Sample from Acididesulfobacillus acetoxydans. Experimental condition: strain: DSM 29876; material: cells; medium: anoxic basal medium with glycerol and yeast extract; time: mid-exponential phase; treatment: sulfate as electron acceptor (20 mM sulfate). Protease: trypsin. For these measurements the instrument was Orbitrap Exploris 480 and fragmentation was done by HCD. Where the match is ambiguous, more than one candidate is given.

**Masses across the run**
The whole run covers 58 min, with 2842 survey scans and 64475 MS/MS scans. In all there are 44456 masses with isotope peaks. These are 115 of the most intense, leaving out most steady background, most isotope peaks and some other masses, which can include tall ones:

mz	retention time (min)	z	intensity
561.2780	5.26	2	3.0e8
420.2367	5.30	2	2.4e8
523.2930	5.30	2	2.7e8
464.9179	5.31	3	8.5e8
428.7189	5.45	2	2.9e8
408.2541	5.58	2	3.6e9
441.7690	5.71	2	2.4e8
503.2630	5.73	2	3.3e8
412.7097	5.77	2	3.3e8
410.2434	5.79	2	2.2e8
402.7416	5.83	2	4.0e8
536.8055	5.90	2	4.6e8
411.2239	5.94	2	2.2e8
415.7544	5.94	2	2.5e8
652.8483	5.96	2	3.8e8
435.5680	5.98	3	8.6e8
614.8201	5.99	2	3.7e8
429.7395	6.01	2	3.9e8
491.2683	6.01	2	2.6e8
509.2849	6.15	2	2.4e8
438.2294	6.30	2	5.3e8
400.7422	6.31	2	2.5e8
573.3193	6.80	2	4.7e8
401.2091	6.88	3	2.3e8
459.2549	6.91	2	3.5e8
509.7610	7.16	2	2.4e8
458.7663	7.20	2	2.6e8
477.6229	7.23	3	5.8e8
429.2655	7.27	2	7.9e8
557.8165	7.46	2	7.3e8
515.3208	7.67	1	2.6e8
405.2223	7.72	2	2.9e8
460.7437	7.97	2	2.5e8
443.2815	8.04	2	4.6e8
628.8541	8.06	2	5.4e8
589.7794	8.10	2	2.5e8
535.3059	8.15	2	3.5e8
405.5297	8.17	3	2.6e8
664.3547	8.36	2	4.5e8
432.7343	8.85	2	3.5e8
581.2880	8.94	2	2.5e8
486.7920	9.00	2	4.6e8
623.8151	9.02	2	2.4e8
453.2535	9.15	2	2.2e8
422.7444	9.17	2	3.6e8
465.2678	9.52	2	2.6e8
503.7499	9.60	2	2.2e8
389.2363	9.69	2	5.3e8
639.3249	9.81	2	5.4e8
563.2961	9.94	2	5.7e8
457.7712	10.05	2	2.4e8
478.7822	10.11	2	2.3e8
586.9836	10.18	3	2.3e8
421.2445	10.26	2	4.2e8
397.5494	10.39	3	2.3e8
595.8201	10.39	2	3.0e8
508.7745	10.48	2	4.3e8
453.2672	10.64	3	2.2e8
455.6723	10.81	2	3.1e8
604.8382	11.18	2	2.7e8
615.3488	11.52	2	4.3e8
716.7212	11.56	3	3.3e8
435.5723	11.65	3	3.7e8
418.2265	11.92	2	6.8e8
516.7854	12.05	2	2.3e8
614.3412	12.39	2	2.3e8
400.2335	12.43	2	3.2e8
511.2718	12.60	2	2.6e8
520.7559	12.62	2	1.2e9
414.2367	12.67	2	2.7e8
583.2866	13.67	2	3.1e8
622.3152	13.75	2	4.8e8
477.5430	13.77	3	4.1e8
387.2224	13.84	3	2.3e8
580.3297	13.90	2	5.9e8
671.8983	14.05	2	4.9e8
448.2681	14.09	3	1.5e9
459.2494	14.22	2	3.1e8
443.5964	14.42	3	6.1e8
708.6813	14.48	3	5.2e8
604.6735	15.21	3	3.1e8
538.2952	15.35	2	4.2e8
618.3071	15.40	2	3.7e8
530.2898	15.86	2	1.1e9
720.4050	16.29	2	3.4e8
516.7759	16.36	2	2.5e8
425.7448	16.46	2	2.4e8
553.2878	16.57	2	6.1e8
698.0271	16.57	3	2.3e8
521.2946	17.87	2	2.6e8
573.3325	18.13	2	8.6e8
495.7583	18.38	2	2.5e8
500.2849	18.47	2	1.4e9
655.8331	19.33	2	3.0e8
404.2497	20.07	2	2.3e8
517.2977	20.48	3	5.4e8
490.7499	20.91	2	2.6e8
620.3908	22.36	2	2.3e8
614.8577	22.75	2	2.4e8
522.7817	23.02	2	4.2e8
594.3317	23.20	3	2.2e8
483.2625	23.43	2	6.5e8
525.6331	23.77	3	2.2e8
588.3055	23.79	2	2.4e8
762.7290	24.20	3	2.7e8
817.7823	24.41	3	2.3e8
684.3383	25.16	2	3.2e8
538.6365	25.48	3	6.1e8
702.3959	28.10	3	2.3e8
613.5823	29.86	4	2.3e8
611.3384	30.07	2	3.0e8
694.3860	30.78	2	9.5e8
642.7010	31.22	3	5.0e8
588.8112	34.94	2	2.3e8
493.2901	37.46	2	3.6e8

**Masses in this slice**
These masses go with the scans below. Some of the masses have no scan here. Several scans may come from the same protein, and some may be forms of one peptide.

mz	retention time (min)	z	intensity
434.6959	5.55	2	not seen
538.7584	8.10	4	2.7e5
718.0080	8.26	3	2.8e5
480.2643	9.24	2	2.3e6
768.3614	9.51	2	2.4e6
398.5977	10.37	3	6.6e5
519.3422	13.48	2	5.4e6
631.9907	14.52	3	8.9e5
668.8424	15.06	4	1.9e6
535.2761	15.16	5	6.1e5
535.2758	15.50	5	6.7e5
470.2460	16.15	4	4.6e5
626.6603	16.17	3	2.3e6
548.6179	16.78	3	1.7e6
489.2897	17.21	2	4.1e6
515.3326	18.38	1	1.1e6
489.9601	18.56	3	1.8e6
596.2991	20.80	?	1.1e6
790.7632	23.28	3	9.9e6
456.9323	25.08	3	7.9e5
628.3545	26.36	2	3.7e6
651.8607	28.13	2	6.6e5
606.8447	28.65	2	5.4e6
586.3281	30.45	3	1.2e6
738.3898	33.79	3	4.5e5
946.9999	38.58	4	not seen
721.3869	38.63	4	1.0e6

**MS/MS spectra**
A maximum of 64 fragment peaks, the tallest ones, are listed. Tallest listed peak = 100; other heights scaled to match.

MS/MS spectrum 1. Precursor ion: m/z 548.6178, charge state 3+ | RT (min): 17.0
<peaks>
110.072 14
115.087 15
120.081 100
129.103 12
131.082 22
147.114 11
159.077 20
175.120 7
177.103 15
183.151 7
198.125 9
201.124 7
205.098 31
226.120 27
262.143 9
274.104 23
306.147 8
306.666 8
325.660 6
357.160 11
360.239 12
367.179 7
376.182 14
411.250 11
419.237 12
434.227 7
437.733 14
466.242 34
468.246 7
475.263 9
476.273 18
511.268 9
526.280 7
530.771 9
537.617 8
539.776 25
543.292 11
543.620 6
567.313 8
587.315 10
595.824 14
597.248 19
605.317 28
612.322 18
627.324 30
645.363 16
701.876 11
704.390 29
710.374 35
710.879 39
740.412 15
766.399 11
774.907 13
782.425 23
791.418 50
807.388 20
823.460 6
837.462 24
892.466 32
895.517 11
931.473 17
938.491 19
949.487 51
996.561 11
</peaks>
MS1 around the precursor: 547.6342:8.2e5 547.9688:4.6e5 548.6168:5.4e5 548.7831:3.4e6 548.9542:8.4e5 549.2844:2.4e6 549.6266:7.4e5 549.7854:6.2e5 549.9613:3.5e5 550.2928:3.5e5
Leading candidate: AAMDHAPLPLTDHVR
Estimated confidence: firm
Peak annotations: 175.120: y1, 411.250: y3, 526.280: y4, 627.324: y5, 740.412: y6, 837.462: y7, 419.237: y7(2+), 597.248: b6, 807.388: b8, 115.087: a2, 110.072: immonium H
Apparently also in the isolation window: SADIYLGETK (2+), giving 147.114: y1, 159.077: b2, 274.104: b3, 434.227: y4, 710.374: y6, 823.460: y7, 938.491: y8

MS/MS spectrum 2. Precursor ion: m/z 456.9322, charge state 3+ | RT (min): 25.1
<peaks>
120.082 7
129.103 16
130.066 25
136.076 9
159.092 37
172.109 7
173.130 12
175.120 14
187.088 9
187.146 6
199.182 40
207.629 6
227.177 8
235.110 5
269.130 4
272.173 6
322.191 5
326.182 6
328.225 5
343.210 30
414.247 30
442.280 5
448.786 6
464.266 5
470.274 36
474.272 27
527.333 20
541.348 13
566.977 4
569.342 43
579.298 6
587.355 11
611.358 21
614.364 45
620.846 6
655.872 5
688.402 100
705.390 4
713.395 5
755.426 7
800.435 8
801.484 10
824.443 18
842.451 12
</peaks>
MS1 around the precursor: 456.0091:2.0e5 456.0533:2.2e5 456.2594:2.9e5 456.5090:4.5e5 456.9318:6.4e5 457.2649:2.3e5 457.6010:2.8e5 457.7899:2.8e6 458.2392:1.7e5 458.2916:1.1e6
Leading candidate: RLAEVWSLAPAR
Estimated confidence: firm
Peak annotations: 175.120: y1, 343.210: y3, 172.109: y3(2+), 414.247: y4, 207.629: y4(2+), 527.333: y5, 614.364: y6, 470.274: b4, 569.342: b5, 755.426: b6, 842.451: b7, 326.182: y3-NH3, 824.443: b7-H2O, 442.280: a4, 541.348: a5, 159.092: immonium W
Apparently also in the isolation window: LITLGLER (2+), giving 227.177: b2, 328.225: b3, 474.272: y4, 587.355: y5, 688.402: y6, 801.484: y7

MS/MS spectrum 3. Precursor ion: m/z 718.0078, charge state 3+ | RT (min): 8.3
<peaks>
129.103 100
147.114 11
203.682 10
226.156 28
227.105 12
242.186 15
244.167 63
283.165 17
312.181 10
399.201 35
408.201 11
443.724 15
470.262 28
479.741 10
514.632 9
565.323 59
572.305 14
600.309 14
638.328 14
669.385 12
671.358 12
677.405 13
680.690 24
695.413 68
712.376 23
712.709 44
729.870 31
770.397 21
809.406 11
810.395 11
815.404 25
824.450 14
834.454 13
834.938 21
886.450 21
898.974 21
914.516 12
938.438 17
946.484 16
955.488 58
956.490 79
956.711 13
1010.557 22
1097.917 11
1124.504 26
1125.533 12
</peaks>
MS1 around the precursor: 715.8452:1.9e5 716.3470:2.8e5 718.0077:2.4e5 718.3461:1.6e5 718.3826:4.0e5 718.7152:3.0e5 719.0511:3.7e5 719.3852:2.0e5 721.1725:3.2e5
Leading candidate: RAETAAASGAAAGEEEDPGVHR
Estimated confidence: good
Peak annotations: 312.181: y2, 565.323: y5, 283.165: y5(2+), 938.438: y8, 1124.504: y10, 600.309: b6, 671.358: b7, 815.404: b9, 408.201: b9(2+), 886.450: b10, 443.724: b10(2+), 399.201: b9-H2O(2+)

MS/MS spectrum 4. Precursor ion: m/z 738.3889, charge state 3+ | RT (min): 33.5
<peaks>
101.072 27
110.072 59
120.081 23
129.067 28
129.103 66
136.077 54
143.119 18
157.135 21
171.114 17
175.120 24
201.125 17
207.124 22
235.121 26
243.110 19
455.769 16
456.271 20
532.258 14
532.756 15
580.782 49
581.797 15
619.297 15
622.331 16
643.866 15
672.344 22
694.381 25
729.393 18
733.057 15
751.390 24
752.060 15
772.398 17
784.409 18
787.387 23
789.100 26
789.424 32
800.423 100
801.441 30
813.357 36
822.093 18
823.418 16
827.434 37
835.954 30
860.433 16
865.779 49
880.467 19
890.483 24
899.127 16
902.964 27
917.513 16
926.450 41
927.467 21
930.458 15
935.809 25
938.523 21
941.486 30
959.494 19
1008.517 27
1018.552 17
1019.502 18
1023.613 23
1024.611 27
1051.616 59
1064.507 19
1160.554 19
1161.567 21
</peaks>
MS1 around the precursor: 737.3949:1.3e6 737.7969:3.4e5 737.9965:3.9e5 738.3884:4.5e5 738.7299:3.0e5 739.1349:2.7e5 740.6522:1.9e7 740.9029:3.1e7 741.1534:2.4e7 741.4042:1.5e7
Leading candidate: VVPNGFPDTFPAIGPEPFRR
Estimated confidence: good
Peak annotations: 175.120: y1, 801.441: y6, 643.866: y11(2+), 694.381: y12(2+), 800.423: y14(2+), 959.494: y17(2+), 672.344: y18(3+), 927.467: b9, 784.409: y6-NH3, 120.081: immonium F

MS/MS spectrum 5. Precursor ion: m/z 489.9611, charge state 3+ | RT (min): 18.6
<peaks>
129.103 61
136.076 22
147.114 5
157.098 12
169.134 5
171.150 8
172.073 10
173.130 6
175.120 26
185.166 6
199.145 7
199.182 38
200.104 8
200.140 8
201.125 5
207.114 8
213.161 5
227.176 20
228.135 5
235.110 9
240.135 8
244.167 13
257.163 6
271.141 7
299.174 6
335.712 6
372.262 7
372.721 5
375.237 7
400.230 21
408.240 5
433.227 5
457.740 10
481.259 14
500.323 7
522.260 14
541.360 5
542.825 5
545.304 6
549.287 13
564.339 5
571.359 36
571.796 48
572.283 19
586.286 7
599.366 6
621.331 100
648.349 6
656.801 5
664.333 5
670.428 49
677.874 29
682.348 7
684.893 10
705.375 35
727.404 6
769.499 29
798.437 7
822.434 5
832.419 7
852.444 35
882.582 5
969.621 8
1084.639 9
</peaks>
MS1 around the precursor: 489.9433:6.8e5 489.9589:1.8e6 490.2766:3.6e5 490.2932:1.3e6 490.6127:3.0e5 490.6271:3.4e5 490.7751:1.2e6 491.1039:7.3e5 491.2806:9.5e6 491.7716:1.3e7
Leading candidate: VGNLDSIVVAQKPK
Estimated confidence: firm
Peak annotations: 147.114: y1, 244.167: y2, 372.262: y3, 500.323: y4, 571.359: y5, 670.428: y6, 335.712: y6(2+), 769.499: y7, 882.582: y8, 969.621: y9, 1084.639: y10, 542.825: y10(2+), 599.366: y11(2+), 684.893: y13(2+), 157.098: b2, 271.141: b3, 586.286: b6, 798.437: b8, 682.348: b7-NH3, 129.103: a2, 299.174: int. VAQ
Apparently also in the isolation window: KFGVGVSMR (2+), giving 175.120: y1, 549.287: y5, 648.349: y6, 705.375: y7, 852.444: y8

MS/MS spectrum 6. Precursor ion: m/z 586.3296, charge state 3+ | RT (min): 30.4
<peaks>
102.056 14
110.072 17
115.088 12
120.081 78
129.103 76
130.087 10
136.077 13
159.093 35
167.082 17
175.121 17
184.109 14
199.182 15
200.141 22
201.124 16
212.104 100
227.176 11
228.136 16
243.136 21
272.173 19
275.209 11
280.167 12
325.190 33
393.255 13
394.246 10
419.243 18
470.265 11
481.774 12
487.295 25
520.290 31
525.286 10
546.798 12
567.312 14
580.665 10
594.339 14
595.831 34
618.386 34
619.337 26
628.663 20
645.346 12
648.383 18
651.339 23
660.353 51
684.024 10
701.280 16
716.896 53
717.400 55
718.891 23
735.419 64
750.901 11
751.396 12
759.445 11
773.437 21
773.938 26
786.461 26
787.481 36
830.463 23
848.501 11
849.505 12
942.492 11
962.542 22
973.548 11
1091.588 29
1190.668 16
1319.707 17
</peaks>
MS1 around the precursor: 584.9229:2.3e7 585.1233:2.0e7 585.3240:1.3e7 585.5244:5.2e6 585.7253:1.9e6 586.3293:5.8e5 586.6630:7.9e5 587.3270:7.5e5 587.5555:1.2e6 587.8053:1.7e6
Leading candidate: PNILEVENLSKTFPR
Estimated confidence: firm
Peak annotations: 175.121: y1, 272.173: y2, 419.243: y3, 520.290: y4, 648.383: y5, 735.419: y6, 848.501: y7, 962.542: y8, 481.774: y8(2+), 1091.588: y9, 1190.668: y10, 595.831: y10(2+), 1319.707: y11, 660.353: y11(2+), 716.896: y12(2+), 773.437: y13(2+), 830.463: y14(2+), 212.104: b2, 325.190: b3, 567.312: b5, 619.337: b11(2+), 717.400: y6-H2O, 651.339: y11-H2O(2+), 184.109: a2, 199.182: int. IL-CO, 200.141: int. NI-CO, 201.124: int. LS, 227.176: int. IL, 228.136: int. NI, 243.136: int. LE, 470.265: int. NILE, 102.056: immonium E, 120.081: immonium F, 773.938: y13(2+)+i

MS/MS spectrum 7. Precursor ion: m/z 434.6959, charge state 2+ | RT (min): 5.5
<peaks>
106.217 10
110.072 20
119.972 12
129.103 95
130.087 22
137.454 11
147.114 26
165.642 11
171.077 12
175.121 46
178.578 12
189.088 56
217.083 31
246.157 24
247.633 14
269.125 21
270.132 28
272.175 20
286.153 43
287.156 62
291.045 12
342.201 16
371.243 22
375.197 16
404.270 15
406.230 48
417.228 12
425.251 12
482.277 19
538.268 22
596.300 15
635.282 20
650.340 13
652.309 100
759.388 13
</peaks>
Leading candidate: SENYEAR
Estimated confidence: firm
Peak annotations: 175.121: y1, 246.157: y2, 375.197: y3, 538.268: y4, 652.309: y5, 217.083: b2, 635.282: y5-NH3, 189.088: a2

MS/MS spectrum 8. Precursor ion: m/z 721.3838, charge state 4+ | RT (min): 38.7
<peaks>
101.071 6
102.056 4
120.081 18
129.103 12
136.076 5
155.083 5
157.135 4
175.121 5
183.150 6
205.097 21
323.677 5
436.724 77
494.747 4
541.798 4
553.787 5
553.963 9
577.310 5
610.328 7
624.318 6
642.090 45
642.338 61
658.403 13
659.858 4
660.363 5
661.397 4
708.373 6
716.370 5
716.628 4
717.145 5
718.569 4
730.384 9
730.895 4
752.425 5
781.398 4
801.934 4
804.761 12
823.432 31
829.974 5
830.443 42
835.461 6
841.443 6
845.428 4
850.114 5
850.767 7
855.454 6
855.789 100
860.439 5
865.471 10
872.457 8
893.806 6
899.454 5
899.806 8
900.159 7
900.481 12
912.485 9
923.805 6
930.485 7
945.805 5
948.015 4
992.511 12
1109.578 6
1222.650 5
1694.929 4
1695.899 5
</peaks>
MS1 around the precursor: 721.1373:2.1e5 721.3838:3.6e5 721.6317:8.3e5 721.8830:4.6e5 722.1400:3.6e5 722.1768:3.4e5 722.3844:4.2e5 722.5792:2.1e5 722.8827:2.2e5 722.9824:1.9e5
Leading candidate: FGLPGGTLRPGSPADLVLFDPEWRER
Estimated confidence: good
Peak annotations: 175.121: y1, 323.677: y4(2+), 872.457: y6, 436.724: y6(2+), 624.318: y9(2+), 730.384: y11(2+), 823.432: y13(2+), 992.511: y17(2+), 855.789: y23(3+), 642.090: y23(4+), 912.485: y25(3+), 205.097: b2, 860.439: b24(3+), 610.328: b13-H2O(2+), 155.083: int. PG, 102.056: immonium E, 120.081: immonium F, 642.338: y23(4+)+i

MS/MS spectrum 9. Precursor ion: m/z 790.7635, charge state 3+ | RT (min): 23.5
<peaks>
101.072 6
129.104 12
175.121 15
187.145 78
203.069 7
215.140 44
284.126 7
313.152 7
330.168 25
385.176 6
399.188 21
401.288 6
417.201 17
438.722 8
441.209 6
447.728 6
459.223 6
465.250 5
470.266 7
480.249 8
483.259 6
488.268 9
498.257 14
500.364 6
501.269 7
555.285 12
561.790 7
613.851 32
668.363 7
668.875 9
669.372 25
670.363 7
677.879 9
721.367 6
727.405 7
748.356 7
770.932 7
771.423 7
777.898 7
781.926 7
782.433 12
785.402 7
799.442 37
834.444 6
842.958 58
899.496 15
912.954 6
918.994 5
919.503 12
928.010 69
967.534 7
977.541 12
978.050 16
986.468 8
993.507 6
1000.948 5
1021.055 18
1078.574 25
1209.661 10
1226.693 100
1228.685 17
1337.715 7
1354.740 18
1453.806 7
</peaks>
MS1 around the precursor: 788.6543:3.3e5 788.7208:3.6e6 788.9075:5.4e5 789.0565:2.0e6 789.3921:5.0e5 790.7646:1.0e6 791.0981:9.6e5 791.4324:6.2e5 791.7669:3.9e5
Leading candidate: TLDSVGLSGSVQPSNGNKEVLIR
Estimated confidence: firm
Peak annotations: 175.121: y1, 401.288: y3, 500.364: y4, 1226.693: y11, 613.851: y11(2+), 1354.740: y12, 677.879: y12(2+), 1453.806: y13, 727.405: y13(2+), 770.932: y14(2+), 799.442: y15(2+), 842.958: y16(2+), 899.496: y17(2+), 928.010: y18(2+), 977.541: y19(2+), 1021.055: y20(2+), 1078.574: y21(2+), 215.140: b2, 330.168: b3, 417.201: b4, 1209.661: y11-NH3, 1337.715: y12-NH3, 668.875: y12-H2O(2+), 669.372: y12-NH3(2+), 834.444: y16-NH3(2+), 918.994: y18-H2O(2+), 919.503: y18-NH3(2+), 399.188: b4-H2O, 498.257: b5-H2O, 555.285: b6-H2O, 668.363: b7-H2O, 187.145: a2, 203.069: int. DS, 313.152: int. QPS, 101.072: immonium Q, 978.050: y19(2+)+i

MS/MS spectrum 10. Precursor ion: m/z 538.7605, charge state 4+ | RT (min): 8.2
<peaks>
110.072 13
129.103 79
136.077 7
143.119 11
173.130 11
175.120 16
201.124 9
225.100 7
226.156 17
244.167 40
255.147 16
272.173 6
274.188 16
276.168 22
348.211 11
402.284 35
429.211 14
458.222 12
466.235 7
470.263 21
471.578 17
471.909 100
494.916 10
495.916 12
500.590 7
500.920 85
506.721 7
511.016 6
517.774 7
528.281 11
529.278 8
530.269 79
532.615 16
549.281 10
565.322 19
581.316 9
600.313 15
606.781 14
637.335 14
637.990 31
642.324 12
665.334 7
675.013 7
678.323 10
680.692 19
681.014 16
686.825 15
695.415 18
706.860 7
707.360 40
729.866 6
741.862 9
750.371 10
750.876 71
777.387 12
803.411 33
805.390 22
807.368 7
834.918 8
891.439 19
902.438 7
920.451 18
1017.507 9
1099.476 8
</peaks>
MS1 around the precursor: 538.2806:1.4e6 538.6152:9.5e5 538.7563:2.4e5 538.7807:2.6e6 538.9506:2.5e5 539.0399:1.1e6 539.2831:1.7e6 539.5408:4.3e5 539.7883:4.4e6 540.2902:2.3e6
Leading candidate: RAETAAASGAAAGEEEDPGVHR
Estimated confidence: tentative
Peak annotations: 175.120: y1, 565.322: y5, 529.278: b5, 600.313: b6, 110.072: immonium H

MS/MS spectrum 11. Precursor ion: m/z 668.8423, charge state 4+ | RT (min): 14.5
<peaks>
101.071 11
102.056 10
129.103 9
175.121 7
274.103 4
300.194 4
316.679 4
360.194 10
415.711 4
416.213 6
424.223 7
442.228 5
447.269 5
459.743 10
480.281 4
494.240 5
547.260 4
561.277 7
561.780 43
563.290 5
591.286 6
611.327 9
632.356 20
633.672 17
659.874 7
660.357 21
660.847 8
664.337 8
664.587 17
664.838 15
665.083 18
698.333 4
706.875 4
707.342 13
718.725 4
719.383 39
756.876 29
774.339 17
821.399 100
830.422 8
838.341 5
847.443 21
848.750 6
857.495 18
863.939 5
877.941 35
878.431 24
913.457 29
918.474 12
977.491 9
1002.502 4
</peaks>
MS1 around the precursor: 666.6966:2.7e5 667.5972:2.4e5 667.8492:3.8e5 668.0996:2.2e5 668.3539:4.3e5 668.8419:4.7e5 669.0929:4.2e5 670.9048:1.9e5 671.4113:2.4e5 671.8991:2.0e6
Leading candidate: NGRTETDGRPELSVEIAQSGQSGRK
Estimated confidence: good
Peak annotations: 447.269: y4, 632.356: y6, 316.679: y6(2+), 719.383: y7, 360.194: y7(2+), 847.443: y8, 424.223: y8(2+), 918.474: y9, 459.743: y9(2+), 633.672: y18(3+), 774.339: b7, 494.240: b9(2+), 707.342: b13(2+), 756.876: b14(2+), 821.399: b15(2+), 877.941: b16(2+), 913.457: b17(2+), 977.491: b18(2+), 129.103: y1-H2O, 830.422: y8-NH3, 415.711: y8-NH3(2+), 698.333: b13-H2O(2+), 664.337: precursor-H2O(4+), 664.587: precursor-NH3(4+), 274.103: int. TDG, 300.194: int. LSV, 101.071: immonium Q, 102.056: immonium E, 664.838: precursor-NH3(4+)+i, 665.083: precursor-NH3(4+)+2i

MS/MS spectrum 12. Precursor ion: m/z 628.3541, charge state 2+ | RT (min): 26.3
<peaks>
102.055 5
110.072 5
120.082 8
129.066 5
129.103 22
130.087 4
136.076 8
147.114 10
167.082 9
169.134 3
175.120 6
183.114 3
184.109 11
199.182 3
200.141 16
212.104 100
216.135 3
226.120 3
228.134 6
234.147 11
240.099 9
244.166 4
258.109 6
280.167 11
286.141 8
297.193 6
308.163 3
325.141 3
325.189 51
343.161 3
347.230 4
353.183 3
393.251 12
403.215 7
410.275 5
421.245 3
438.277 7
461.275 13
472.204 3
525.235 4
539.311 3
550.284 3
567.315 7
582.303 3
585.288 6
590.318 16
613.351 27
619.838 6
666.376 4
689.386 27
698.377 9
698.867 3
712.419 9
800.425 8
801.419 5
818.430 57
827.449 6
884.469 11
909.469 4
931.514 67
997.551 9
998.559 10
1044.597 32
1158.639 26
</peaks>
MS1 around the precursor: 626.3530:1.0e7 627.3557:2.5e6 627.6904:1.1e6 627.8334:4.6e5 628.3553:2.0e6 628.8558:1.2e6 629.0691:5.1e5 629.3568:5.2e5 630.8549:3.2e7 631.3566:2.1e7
Relative to scan 6, the neutral mass is about 501.27 Da lighter. Recurring here: that scan's b2, b3 and b5. Moved by the same mass: that scan's y5 to 147.114 (y1 here), y6 to 234.147 (y2 here), y7 to 347.230 (y3 here), y8 to 461.275 (y4 here), y9 to 590.318 (y5 here).
Leading candidate: PNILEVENLSK
Estimated confidence: firm
Peak annotations: 147.114: y1, 234.147: y2, 347.230: y3, 461.275: y4, 590.318: y5, 689.386: y6, 818.430: y7, 931.514: y8, 1044.597: y9, 1158.639: y10, 212.104: b2, 325.189: b3, 438.277: b4, 567.315: b5, 909.469: b8, 129.103: y1-H2O, 130.087: y1-NH3, 216.135: y2-H2O, 800.425: y7-H2O, 308.163: b3-NH3, 421.245: b4-NH3, 550.284: b5-NH3, 184.109: a2, 297.193: a3, 410.275: a4, 619.838: precursor-NH3(2+), 200.141: int. NI-CO, 228.134: int. NI, 343.161: int. VEN, 472.204: int. EVEN, 102.055: immonium E

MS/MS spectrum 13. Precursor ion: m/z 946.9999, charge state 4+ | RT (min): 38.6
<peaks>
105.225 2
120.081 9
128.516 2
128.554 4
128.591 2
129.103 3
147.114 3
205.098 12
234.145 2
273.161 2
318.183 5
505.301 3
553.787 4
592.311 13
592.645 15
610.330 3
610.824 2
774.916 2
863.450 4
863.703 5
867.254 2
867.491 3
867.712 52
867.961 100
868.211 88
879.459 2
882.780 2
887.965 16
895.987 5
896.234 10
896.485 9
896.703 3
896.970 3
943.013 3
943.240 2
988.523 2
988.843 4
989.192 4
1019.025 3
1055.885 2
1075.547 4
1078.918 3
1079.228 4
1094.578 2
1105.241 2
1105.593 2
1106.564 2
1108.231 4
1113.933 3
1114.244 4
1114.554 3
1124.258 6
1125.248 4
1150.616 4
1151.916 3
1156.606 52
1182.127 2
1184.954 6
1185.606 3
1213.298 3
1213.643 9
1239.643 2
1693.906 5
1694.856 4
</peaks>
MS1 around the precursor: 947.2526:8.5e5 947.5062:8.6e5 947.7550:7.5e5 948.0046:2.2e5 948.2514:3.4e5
Against scan 8, the neutral mass is about 902.46 Da heavier. Recurring here: that scan's b2. Shifted by that mass, divided by the ion's charge: that scan's y4(2+) to 774.916 (y13(2+) here), y6(2+) to 887.965 (y15(2+) here), y9(2+) to 1075.547 (y18(2+) here), y23(3+) to 1156.606 (y32(3+) here), y23(4+) to 867.712 (y32(4+) here).
Leading candidate: FGLPGGTLRPGSPADLVLFDPEWRERITSDSLASK
Estimated confidence: good
Peak annotations: 147.114: y1, 234.145: y2, 505.301: y5, 774.916: y13(2+), 887.965: y15(2+), 592.311: y15(3+), 1019.025: y17(2+), 1075.547: y18(2+), 1105.241: y30(3+), 1124.258: y31(3+), 1156.606: y32(3+), 867.712: y32(4+), 1213.298: y34(3+), 205.098: b2, 318.183: b3, 1055.885: b29(3+), 1213.643: b34(3+), 129.103: y1-H2O, 879.459: y15-NH3(2+), 610.330: b13-H2O(2+), 610.824: b13-NH3(2+), 120.081: immonium F, 592.645: y15(3+)+i, 867.961: y32(4+)+i, 868.211: y32(4+)+2i

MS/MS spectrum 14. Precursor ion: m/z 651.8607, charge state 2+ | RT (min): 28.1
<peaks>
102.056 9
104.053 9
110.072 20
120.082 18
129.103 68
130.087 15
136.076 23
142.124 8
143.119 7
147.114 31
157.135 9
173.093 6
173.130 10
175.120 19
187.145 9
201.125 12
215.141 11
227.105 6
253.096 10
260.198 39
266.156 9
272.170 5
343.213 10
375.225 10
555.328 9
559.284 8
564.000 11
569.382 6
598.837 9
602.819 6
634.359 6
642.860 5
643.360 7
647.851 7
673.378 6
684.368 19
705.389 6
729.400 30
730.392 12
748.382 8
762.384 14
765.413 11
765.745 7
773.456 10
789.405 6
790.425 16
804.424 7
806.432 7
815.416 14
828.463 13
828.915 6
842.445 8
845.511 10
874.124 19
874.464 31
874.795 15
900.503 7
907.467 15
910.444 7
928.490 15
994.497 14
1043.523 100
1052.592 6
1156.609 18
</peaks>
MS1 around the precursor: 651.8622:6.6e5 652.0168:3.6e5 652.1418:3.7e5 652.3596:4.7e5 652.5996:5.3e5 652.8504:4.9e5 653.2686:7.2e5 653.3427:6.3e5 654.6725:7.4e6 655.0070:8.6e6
Leading candidate: GRELVEMLDLK
Estimated confidence: firm
Peak annotations: 147.114: y1, 260.198: y2, 375.225: y3, 555.328: b5, 684.368: b6, 815.416: b7, 928.490: b8, 1043.523: b9, 1156.609: b10, 129.103: y1-H2O, 130.087: y1-NH3, 730.392: y6-H2O, 900.503: a8, 642.860: precursor-H2O(2+), 102.056: immonium E, 104.053: immonium M, 643.360: precursor-H2O(2+)+i

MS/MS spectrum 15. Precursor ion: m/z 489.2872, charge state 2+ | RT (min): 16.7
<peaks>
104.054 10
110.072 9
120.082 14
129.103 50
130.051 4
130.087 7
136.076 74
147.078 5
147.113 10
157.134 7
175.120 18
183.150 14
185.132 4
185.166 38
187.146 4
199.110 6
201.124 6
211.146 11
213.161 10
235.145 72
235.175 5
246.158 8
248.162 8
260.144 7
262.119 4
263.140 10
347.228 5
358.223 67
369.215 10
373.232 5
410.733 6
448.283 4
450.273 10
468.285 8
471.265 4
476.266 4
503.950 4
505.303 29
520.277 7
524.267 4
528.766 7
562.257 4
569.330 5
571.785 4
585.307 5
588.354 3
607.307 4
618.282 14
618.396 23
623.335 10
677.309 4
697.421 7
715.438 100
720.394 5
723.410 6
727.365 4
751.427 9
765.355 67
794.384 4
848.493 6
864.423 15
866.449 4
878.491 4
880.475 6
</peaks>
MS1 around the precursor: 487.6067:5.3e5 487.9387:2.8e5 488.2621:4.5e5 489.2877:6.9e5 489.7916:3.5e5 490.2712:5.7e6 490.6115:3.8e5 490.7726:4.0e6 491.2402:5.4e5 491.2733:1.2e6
Leading candidate: VYPLGTVTK
Estimated confidence: firm
Peak annotations: 147.113: y1, 248.162: y2, 347.228: y3, 448.283: y4, 505.303: y5, 715.438: y7, 358.223: y7(2+), 263.140: b2, 129.103: y1-H2O, 130.087: y1-NH3, 697.421: y7-H2O, 235.145: a2, 183.150: int. PL-CO, 201.124: int. TV, 211.146: int. PL, 369.215: int. PLGT, 468.285: int. PLGTV, 569.330: int. PLGTVT, 136.076: immonium Y

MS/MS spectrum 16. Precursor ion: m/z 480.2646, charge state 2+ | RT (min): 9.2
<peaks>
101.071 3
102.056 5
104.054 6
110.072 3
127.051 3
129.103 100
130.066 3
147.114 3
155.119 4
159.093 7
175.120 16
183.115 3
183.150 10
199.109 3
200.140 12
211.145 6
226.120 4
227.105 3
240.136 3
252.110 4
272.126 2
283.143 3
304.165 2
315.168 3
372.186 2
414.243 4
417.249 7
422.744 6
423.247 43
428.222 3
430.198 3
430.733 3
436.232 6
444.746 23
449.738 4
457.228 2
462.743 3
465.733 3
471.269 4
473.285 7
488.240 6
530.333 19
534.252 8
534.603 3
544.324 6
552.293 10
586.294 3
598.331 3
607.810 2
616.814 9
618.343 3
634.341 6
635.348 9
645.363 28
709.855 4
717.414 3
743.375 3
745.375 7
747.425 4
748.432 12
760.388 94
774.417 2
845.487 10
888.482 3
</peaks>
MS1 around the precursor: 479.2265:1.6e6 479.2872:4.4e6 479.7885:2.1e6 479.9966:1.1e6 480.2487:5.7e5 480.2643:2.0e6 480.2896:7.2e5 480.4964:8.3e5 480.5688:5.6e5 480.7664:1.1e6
Leading candidate: AKDDILER
Estimated confidence: firm
Peak annotations: 175.120: y1, 304.165: y2, 417.249: y3, 530.333: y4, 645.363: y5, 760.388: y6, 888.482: y7, 444.746: y7(2+), 200.140: b2, 315.168: b3, 430.198: b4, 372.186: y6-NH3(2+), 436.232: y7-NH3(2+), 183.115: b2-NH3, 102.056: immonium E

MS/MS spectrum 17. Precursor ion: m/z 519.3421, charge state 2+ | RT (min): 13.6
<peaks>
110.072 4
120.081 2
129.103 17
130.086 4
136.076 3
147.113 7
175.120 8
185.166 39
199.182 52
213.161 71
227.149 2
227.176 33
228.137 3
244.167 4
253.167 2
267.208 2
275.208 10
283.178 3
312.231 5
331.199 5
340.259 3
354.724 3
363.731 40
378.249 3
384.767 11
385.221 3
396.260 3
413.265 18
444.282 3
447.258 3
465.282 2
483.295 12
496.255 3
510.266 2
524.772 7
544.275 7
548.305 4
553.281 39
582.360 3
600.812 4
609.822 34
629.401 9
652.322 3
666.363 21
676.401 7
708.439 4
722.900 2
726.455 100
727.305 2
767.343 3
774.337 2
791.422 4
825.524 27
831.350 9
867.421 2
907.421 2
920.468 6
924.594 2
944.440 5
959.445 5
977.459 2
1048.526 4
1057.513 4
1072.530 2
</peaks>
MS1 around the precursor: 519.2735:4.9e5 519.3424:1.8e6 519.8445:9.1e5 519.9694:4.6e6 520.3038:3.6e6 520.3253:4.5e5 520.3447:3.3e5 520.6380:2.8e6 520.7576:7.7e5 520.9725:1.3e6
Leading candidate: LVVPGKLSPK
Estimated confidence: firm
Peak annotations: 147.113: y1, 244.167: y2, 331.199: y3, 444.282: y4, 629.401: y6, 726.455: y7, 363.731: y7(2+), 825.524: y8, 413.265: y8(2+), 924.594: y9, 213.161: b2, 312.231: b3, 129.103: y1-H2O, 130.086: y1-NH3, 708.439: y7-H2O, 354.724: y7-H2O(2+), 185.166: a2, 283.178: int. PGK, 396.260: int. PGKL, 483.295: int. PGKLS
Apparently also in the isolation window: LLIIGGAEDKTGDKK (3+), giving 227.176: b2, 275.208: y2, 340.259: b3, 447.258: y4, 548.305: y5, 676.401: y6, 920.468: y8, 1048.526: y10

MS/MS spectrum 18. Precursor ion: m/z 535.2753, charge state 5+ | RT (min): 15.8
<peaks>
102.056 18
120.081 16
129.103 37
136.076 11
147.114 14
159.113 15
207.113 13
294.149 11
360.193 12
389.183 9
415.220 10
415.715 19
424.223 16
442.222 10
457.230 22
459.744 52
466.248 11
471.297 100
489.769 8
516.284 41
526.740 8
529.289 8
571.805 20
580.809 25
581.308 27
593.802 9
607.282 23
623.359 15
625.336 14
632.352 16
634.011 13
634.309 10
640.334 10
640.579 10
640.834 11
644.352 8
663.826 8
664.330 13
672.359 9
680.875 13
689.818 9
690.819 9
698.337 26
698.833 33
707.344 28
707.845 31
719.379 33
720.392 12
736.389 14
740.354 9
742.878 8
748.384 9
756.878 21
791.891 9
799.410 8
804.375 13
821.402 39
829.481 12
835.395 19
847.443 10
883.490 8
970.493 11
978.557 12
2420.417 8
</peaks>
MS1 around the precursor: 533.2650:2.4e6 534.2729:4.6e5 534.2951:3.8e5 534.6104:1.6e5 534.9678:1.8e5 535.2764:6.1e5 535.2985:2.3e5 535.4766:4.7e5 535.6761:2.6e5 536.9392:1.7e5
Same neutral mass as scan 11, in a different charge state. The peaks in common include scan 11's b14(2+), b15(2+), y6, y7, y7(2+), y8, y8(2+) and y9(2+).
Leading candidate: NGRTETDGRPELSVEIAQSGQSGRK
Estimated confidence: good
Peak annotations: 147.114: y1, 632.352: y6, 719.379: y7, 360.193: y7(2+), 847.443: y8, 424.223: y8(2+), 459.744: y9(2+), 516.284: y10(2+), 580.809: y11(2+), 607.282: b11(2+), 663.826: b12(2+), 707.344: b13(2+), 756.878: b14(2+), 821.402: b15(2+), 129.103: y1-H2O, 415.220: y8-H2O(2+), 415.715: y8-NH3(2+), 571.805: y11-H2O(2+), 698.337: b13-H2O(2+), 698.833: b13-NH3(2+), 102.056: immonium E, 581.308: y11(2+)+i, 707.845: b13(2+)+i

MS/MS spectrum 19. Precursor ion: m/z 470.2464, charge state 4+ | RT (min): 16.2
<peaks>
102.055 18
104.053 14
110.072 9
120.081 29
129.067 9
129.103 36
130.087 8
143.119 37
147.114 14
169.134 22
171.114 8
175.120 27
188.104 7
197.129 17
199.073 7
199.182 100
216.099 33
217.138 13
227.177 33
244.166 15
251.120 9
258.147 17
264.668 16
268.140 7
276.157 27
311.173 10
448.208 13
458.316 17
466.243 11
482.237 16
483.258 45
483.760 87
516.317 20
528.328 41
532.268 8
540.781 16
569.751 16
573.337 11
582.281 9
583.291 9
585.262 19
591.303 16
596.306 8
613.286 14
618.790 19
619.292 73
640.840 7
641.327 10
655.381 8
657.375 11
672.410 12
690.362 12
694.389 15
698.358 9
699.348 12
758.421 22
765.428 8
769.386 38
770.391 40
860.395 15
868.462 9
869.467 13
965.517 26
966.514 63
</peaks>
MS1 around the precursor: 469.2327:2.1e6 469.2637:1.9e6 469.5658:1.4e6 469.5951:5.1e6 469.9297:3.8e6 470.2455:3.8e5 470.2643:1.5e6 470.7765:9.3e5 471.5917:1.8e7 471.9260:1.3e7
Leading candidate: MIRQESDFLTEPAGKR
Estimated confidence: good
Peak annotations: 175.120: y1, 528.328: y5, 264.668: y5(2+), 657.375: y6, 758.421: y7, 860.395: b7, 217.138: a2, 102.055: immonium E, 104.053: immonium M, 120.081: immonium F

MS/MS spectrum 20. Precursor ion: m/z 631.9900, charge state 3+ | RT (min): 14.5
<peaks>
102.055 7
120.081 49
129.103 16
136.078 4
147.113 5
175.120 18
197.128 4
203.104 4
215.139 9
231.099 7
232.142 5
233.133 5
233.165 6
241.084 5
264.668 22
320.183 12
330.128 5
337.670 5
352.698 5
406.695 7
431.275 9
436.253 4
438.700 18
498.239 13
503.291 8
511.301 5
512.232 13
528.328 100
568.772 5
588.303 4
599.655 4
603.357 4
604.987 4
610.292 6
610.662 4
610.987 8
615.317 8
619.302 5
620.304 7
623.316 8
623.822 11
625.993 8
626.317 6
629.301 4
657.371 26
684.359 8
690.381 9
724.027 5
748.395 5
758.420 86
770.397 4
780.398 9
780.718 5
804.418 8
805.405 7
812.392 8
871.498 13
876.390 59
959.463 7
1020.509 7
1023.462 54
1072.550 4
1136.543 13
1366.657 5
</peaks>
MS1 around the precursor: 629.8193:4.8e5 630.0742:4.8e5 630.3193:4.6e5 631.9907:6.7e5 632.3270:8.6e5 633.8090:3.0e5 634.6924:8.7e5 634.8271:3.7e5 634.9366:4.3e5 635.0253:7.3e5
Compared with scan 19, the neutral mass is about 15.99 Da heavier. Shared peaks include that scan's y1, y5, y5(2+), y6 and y7. Moved by the same mass: scan 19's b7 to 876.390.
Leading candidate: M[Oxidation]IRQESDFLTEPAGKR
Estimated confidence: firm
Peak annotations: 175.120: y1, 431.275: y4, 528.328: y5, 264.668: y5(2+), 657.371: y6, 758.420: y7, 871.498: y8, 436.253: y8(2+), 337.670: b5(2+), 876.390: b7, 438.700: b7(2+), 1023.462: b8, 512.232: b8(2+), 1136.543: b9, 568.772: b9(2+), 619.302: b10(2+), 511.301: y5-NH3, 320.183: y6-H2O(2+), 197.128: b2-CH4SO, 812.392: b7-CH4SO, 959.463: b8-CH4SO, 1072.550: b9-CH4SO, 610.292: b10-H2O(2+), 233.133: a2, 610.662: precursor-CH4SO(3+), 625.993: precursor-H2O(3+), 626.317: precursor-NH3(3+), 203.104: int. TE-CO, 215.139: int. LT, 231.099: int. TE, 102.055: immonium E, 120.081: immonium F

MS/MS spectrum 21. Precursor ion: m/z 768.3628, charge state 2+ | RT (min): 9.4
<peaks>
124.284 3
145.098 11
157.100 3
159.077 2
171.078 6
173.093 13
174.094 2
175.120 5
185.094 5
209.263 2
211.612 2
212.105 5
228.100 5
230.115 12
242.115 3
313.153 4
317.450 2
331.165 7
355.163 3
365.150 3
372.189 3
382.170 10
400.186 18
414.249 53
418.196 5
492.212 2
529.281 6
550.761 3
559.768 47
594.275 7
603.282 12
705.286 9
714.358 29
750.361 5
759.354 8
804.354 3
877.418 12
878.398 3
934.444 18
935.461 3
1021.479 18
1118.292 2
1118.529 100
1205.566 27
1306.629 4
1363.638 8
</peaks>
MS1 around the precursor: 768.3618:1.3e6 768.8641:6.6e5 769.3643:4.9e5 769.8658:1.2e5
Leading candidate: TAGTSPSGYGQDPAAR
Estimated confidence: firm
Peak annotations: 175.120: y1, 414.249: y4, 529.281: y5, 714.358: y7, 877.418: y8, 934.444: y9, 1021.479: y10, 1118.529: y11, 559.768: y11(2+), 1205.566: y12, 603.282: y12(2+), 1363.638: y14, 173.093: b2, 230.115: b3, 331.165: b4, 418.196: b5, 550.761: y11-H2O(2+), 594.275: y12-H2O(2+), 212.105: b3-H2O, 313.153: b4-H2O, 400.186: b5-H2O, 804.354: b9-H2O, 145.098: a2, 759.354: precursor-H2O(2+), 157.100: int. SP-CO, 159.077: int. GT, 185.094: int. SP, 242.115: int. PSG, 355.163: int. DPAA, 365.150: int. SGYG

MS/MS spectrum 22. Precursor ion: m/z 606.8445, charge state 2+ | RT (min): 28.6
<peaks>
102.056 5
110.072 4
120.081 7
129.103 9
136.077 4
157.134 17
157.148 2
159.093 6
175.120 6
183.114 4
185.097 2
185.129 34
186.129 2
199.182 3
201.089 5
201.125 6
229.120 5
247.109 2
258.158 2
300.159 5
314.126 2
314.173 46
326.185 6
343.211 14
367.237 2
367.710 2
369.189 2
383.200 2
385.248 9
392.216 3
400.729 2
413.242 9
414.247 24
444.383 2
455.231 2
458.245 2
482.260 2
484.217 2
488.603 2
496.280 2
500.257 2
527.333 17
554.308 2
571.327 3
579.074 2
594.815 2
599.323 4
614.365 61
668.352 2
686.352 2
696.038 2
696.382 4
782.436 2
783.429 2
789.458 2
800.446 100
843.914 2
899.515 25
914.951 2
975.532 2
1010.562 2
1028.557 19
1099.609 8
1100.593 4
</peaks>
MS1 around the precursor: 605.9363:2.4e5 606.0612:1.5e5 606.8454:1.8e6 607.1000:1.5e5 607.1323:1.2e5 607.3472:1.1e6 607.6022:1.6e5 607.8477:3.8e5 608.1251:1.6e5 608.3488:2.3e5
Compared with scan 2, the neutral mass is about 156.10 Da lighter. The peaks in common include scan 2's y1, y3, y4, y5 and y6. Moved by the same mass: scan 2's b4 to 314.173 (b3 here), b5 to 413.242 (b4 here), b6 to 599.323 (b5 here), b7 to 686.352 (b6 here).
Leading candidate: LAEVWSLAPAR
Estimated confidence: firm
Peak annotations: 175.120: y1, 343.211: y3, 414.247: y4, 527.333: y5, 614.365: y6, 800.446: y7, 400.729: y7(2+), 899.515: y8, 1028.557: y9, 185.129: b2, 314.173: b3, 413.242: b4, 599.323: b5, 686.352: b6, 326.185: y3-NH3, 782.436: y7-H2O, 392.216: y7-NH3(2+), 157.134: a2, 385.248: a4, 571.327: a5, 183.114: int. SL-H2O, 201.089: int. AE, 201.125: int. SL, 229.120: int. EV, 300.159: int. AEV, 458.245: int. WSLA, 102.056: immonium E, 159.093: immonium W

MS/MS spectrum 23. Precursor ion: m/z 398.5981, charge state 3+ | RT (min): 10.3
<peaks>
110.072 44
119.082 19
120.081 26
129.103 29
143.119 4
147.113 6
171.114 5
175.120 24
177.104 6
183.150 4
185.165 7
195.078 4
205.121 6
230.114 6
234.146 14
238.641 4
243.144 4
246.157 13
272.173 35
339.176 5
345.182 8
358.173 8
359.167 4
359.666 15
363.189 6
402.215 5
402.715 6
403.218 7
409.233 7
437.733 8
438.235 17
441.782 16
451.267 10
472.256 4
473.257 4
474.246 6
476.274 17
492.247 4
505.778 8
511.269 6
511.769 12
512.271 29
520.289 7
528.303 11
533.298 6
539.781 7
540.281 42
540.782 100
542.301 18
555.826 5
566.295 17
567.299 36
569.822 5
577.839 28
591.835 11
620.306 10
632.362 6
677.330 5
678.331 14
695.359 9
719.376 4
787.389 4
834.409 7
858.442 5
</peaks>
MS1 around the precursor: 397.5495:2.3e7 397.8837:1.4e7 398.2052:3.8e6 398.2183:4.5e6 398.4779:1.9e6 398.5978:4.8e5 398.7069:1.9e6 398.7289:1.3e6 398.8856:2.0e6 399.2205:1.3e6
Leading candidate: LVVPGKLSPKR
Estimated confidence: tentative
Peak annotations: 175.120: y1, 441.782: y8(2+), 185.165: a2
Apparently also in the isolation window: KFESAGVIESK (3+), giving 147.113: y1, 234.146: y2, 363.189: y3, 476.274: y4, 492.247: b4, 620.306: b6, 632.362: y6, 719.376: b7

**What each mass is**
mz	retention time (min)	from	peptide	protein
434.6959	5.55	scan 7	SENYEAR	ispDF
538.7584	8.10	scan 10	RAETAAASGAAAGEEEDPGVHR (uncertain)	ispDF, if the peptide is right
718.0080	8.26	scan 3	RAETAAASGAAAGEEEDPGVHR	ispDF
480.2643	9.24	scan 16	AKDDILER	ABC transporter (A0A8S0WA09)
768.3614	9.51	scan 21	TAGTSPSGYGQDPAAR	ispDF
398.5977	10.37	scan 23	LVVPGKLSPKR (uncertain)	pyrC, if the peptide is right
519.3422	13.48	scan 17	LVVPGKLSPK	pyrC
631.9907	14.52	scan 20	M[Oxidation]IRQESDFLTEPAGKR	ispDF
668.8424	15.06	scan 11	NGRTETDGRPELSVEIAQSGQSGRK	secF
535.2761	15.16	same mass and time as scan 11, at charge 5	NGRTETDGRPELSVEIAQSGQSGRK	secF
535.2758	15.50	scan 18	NGRTETDGRPELSVEIAQSGQSGRK	secF
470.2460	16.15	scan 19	MIRQESDFLTEPAGKR	ispDF
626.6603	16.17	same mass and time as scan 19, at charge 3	MIRQESDFLTEPAGKR	ispDF
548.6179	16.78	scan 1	AAMDHAPLPLTDHVR	Glycosyl transferase, family 1 (A0A8S0Y250)
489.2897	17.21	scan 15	VYPLGTVTK	pyrC
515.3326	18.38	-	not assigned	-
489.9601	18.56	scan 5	VGNLDSIVVAQKPK	ispDF
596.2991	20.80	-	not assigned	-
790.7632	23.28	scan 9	TLDSVGLSGSVQPSNGNKEVLIR	secF
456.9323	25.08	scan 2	RLAEVWSLAPAR	pyrC
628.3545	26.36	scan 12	PNILEVENLSK	ABC transporter (A0A8S0WA09)
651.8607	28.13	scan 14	GRELVEMLDLK	pyrC
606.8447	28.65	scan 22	LAEVWSLAPAR	pyrC
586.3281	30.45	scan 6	PNILEVENLSKTFPR	ABC transporter (A0A8S0WA09)
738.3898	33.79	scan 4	VVPNGFPDTFPAIGPEPFRR	Glycosyl transferase, family 1 (A0A8S0Y250)
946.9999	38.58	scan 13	FGLPGGTLRPGSPADLVLFDPEWRERITSDSLASK	pyrC
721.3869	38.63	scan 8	FGLPGGTLRPGSPADLVLFDPEWRER	pyrC

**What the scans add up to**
- Scans 1 and 4: 2 peptides of Glycosyl transferase, family 1 (DEACI_0547, A0A8S0Y250). These scans cover residues 143-162 and 296-310 of its 341 residues.
- Scans 2, 8, 13, 14, 15, 17 and 22: 7 peptides of Dihydroorotase (pyrC, A0A8S0W549). These scans cover residues 127-135, 139-149, 346-367 and 369-403 of its 444 residues. Scan 23 may belong here too.
- Scans 3, 5, 7, 19, 20 and 21: 5 peptides of Bifunctional enzyme IspD/IspF (ispDF, A0A8S0W1W6). These scans cover residues 229-266, 283-305 and 399-412 of its 477 residues. Scan 10 may belong here too.
- Scans 6, 12 and 16: 3 peptides of ABC transporter (DEACI_3480, A0A8S0WA09). These scans cover residues 2-16 and 213-220 of its 288 residues.
- Scans 9, 11 and 18: 2 peptides of Protein-export membrane protein SecF (secF, A0A8S0WG93). These scans cover residues 29-53 and 149-171 of its 387 residues.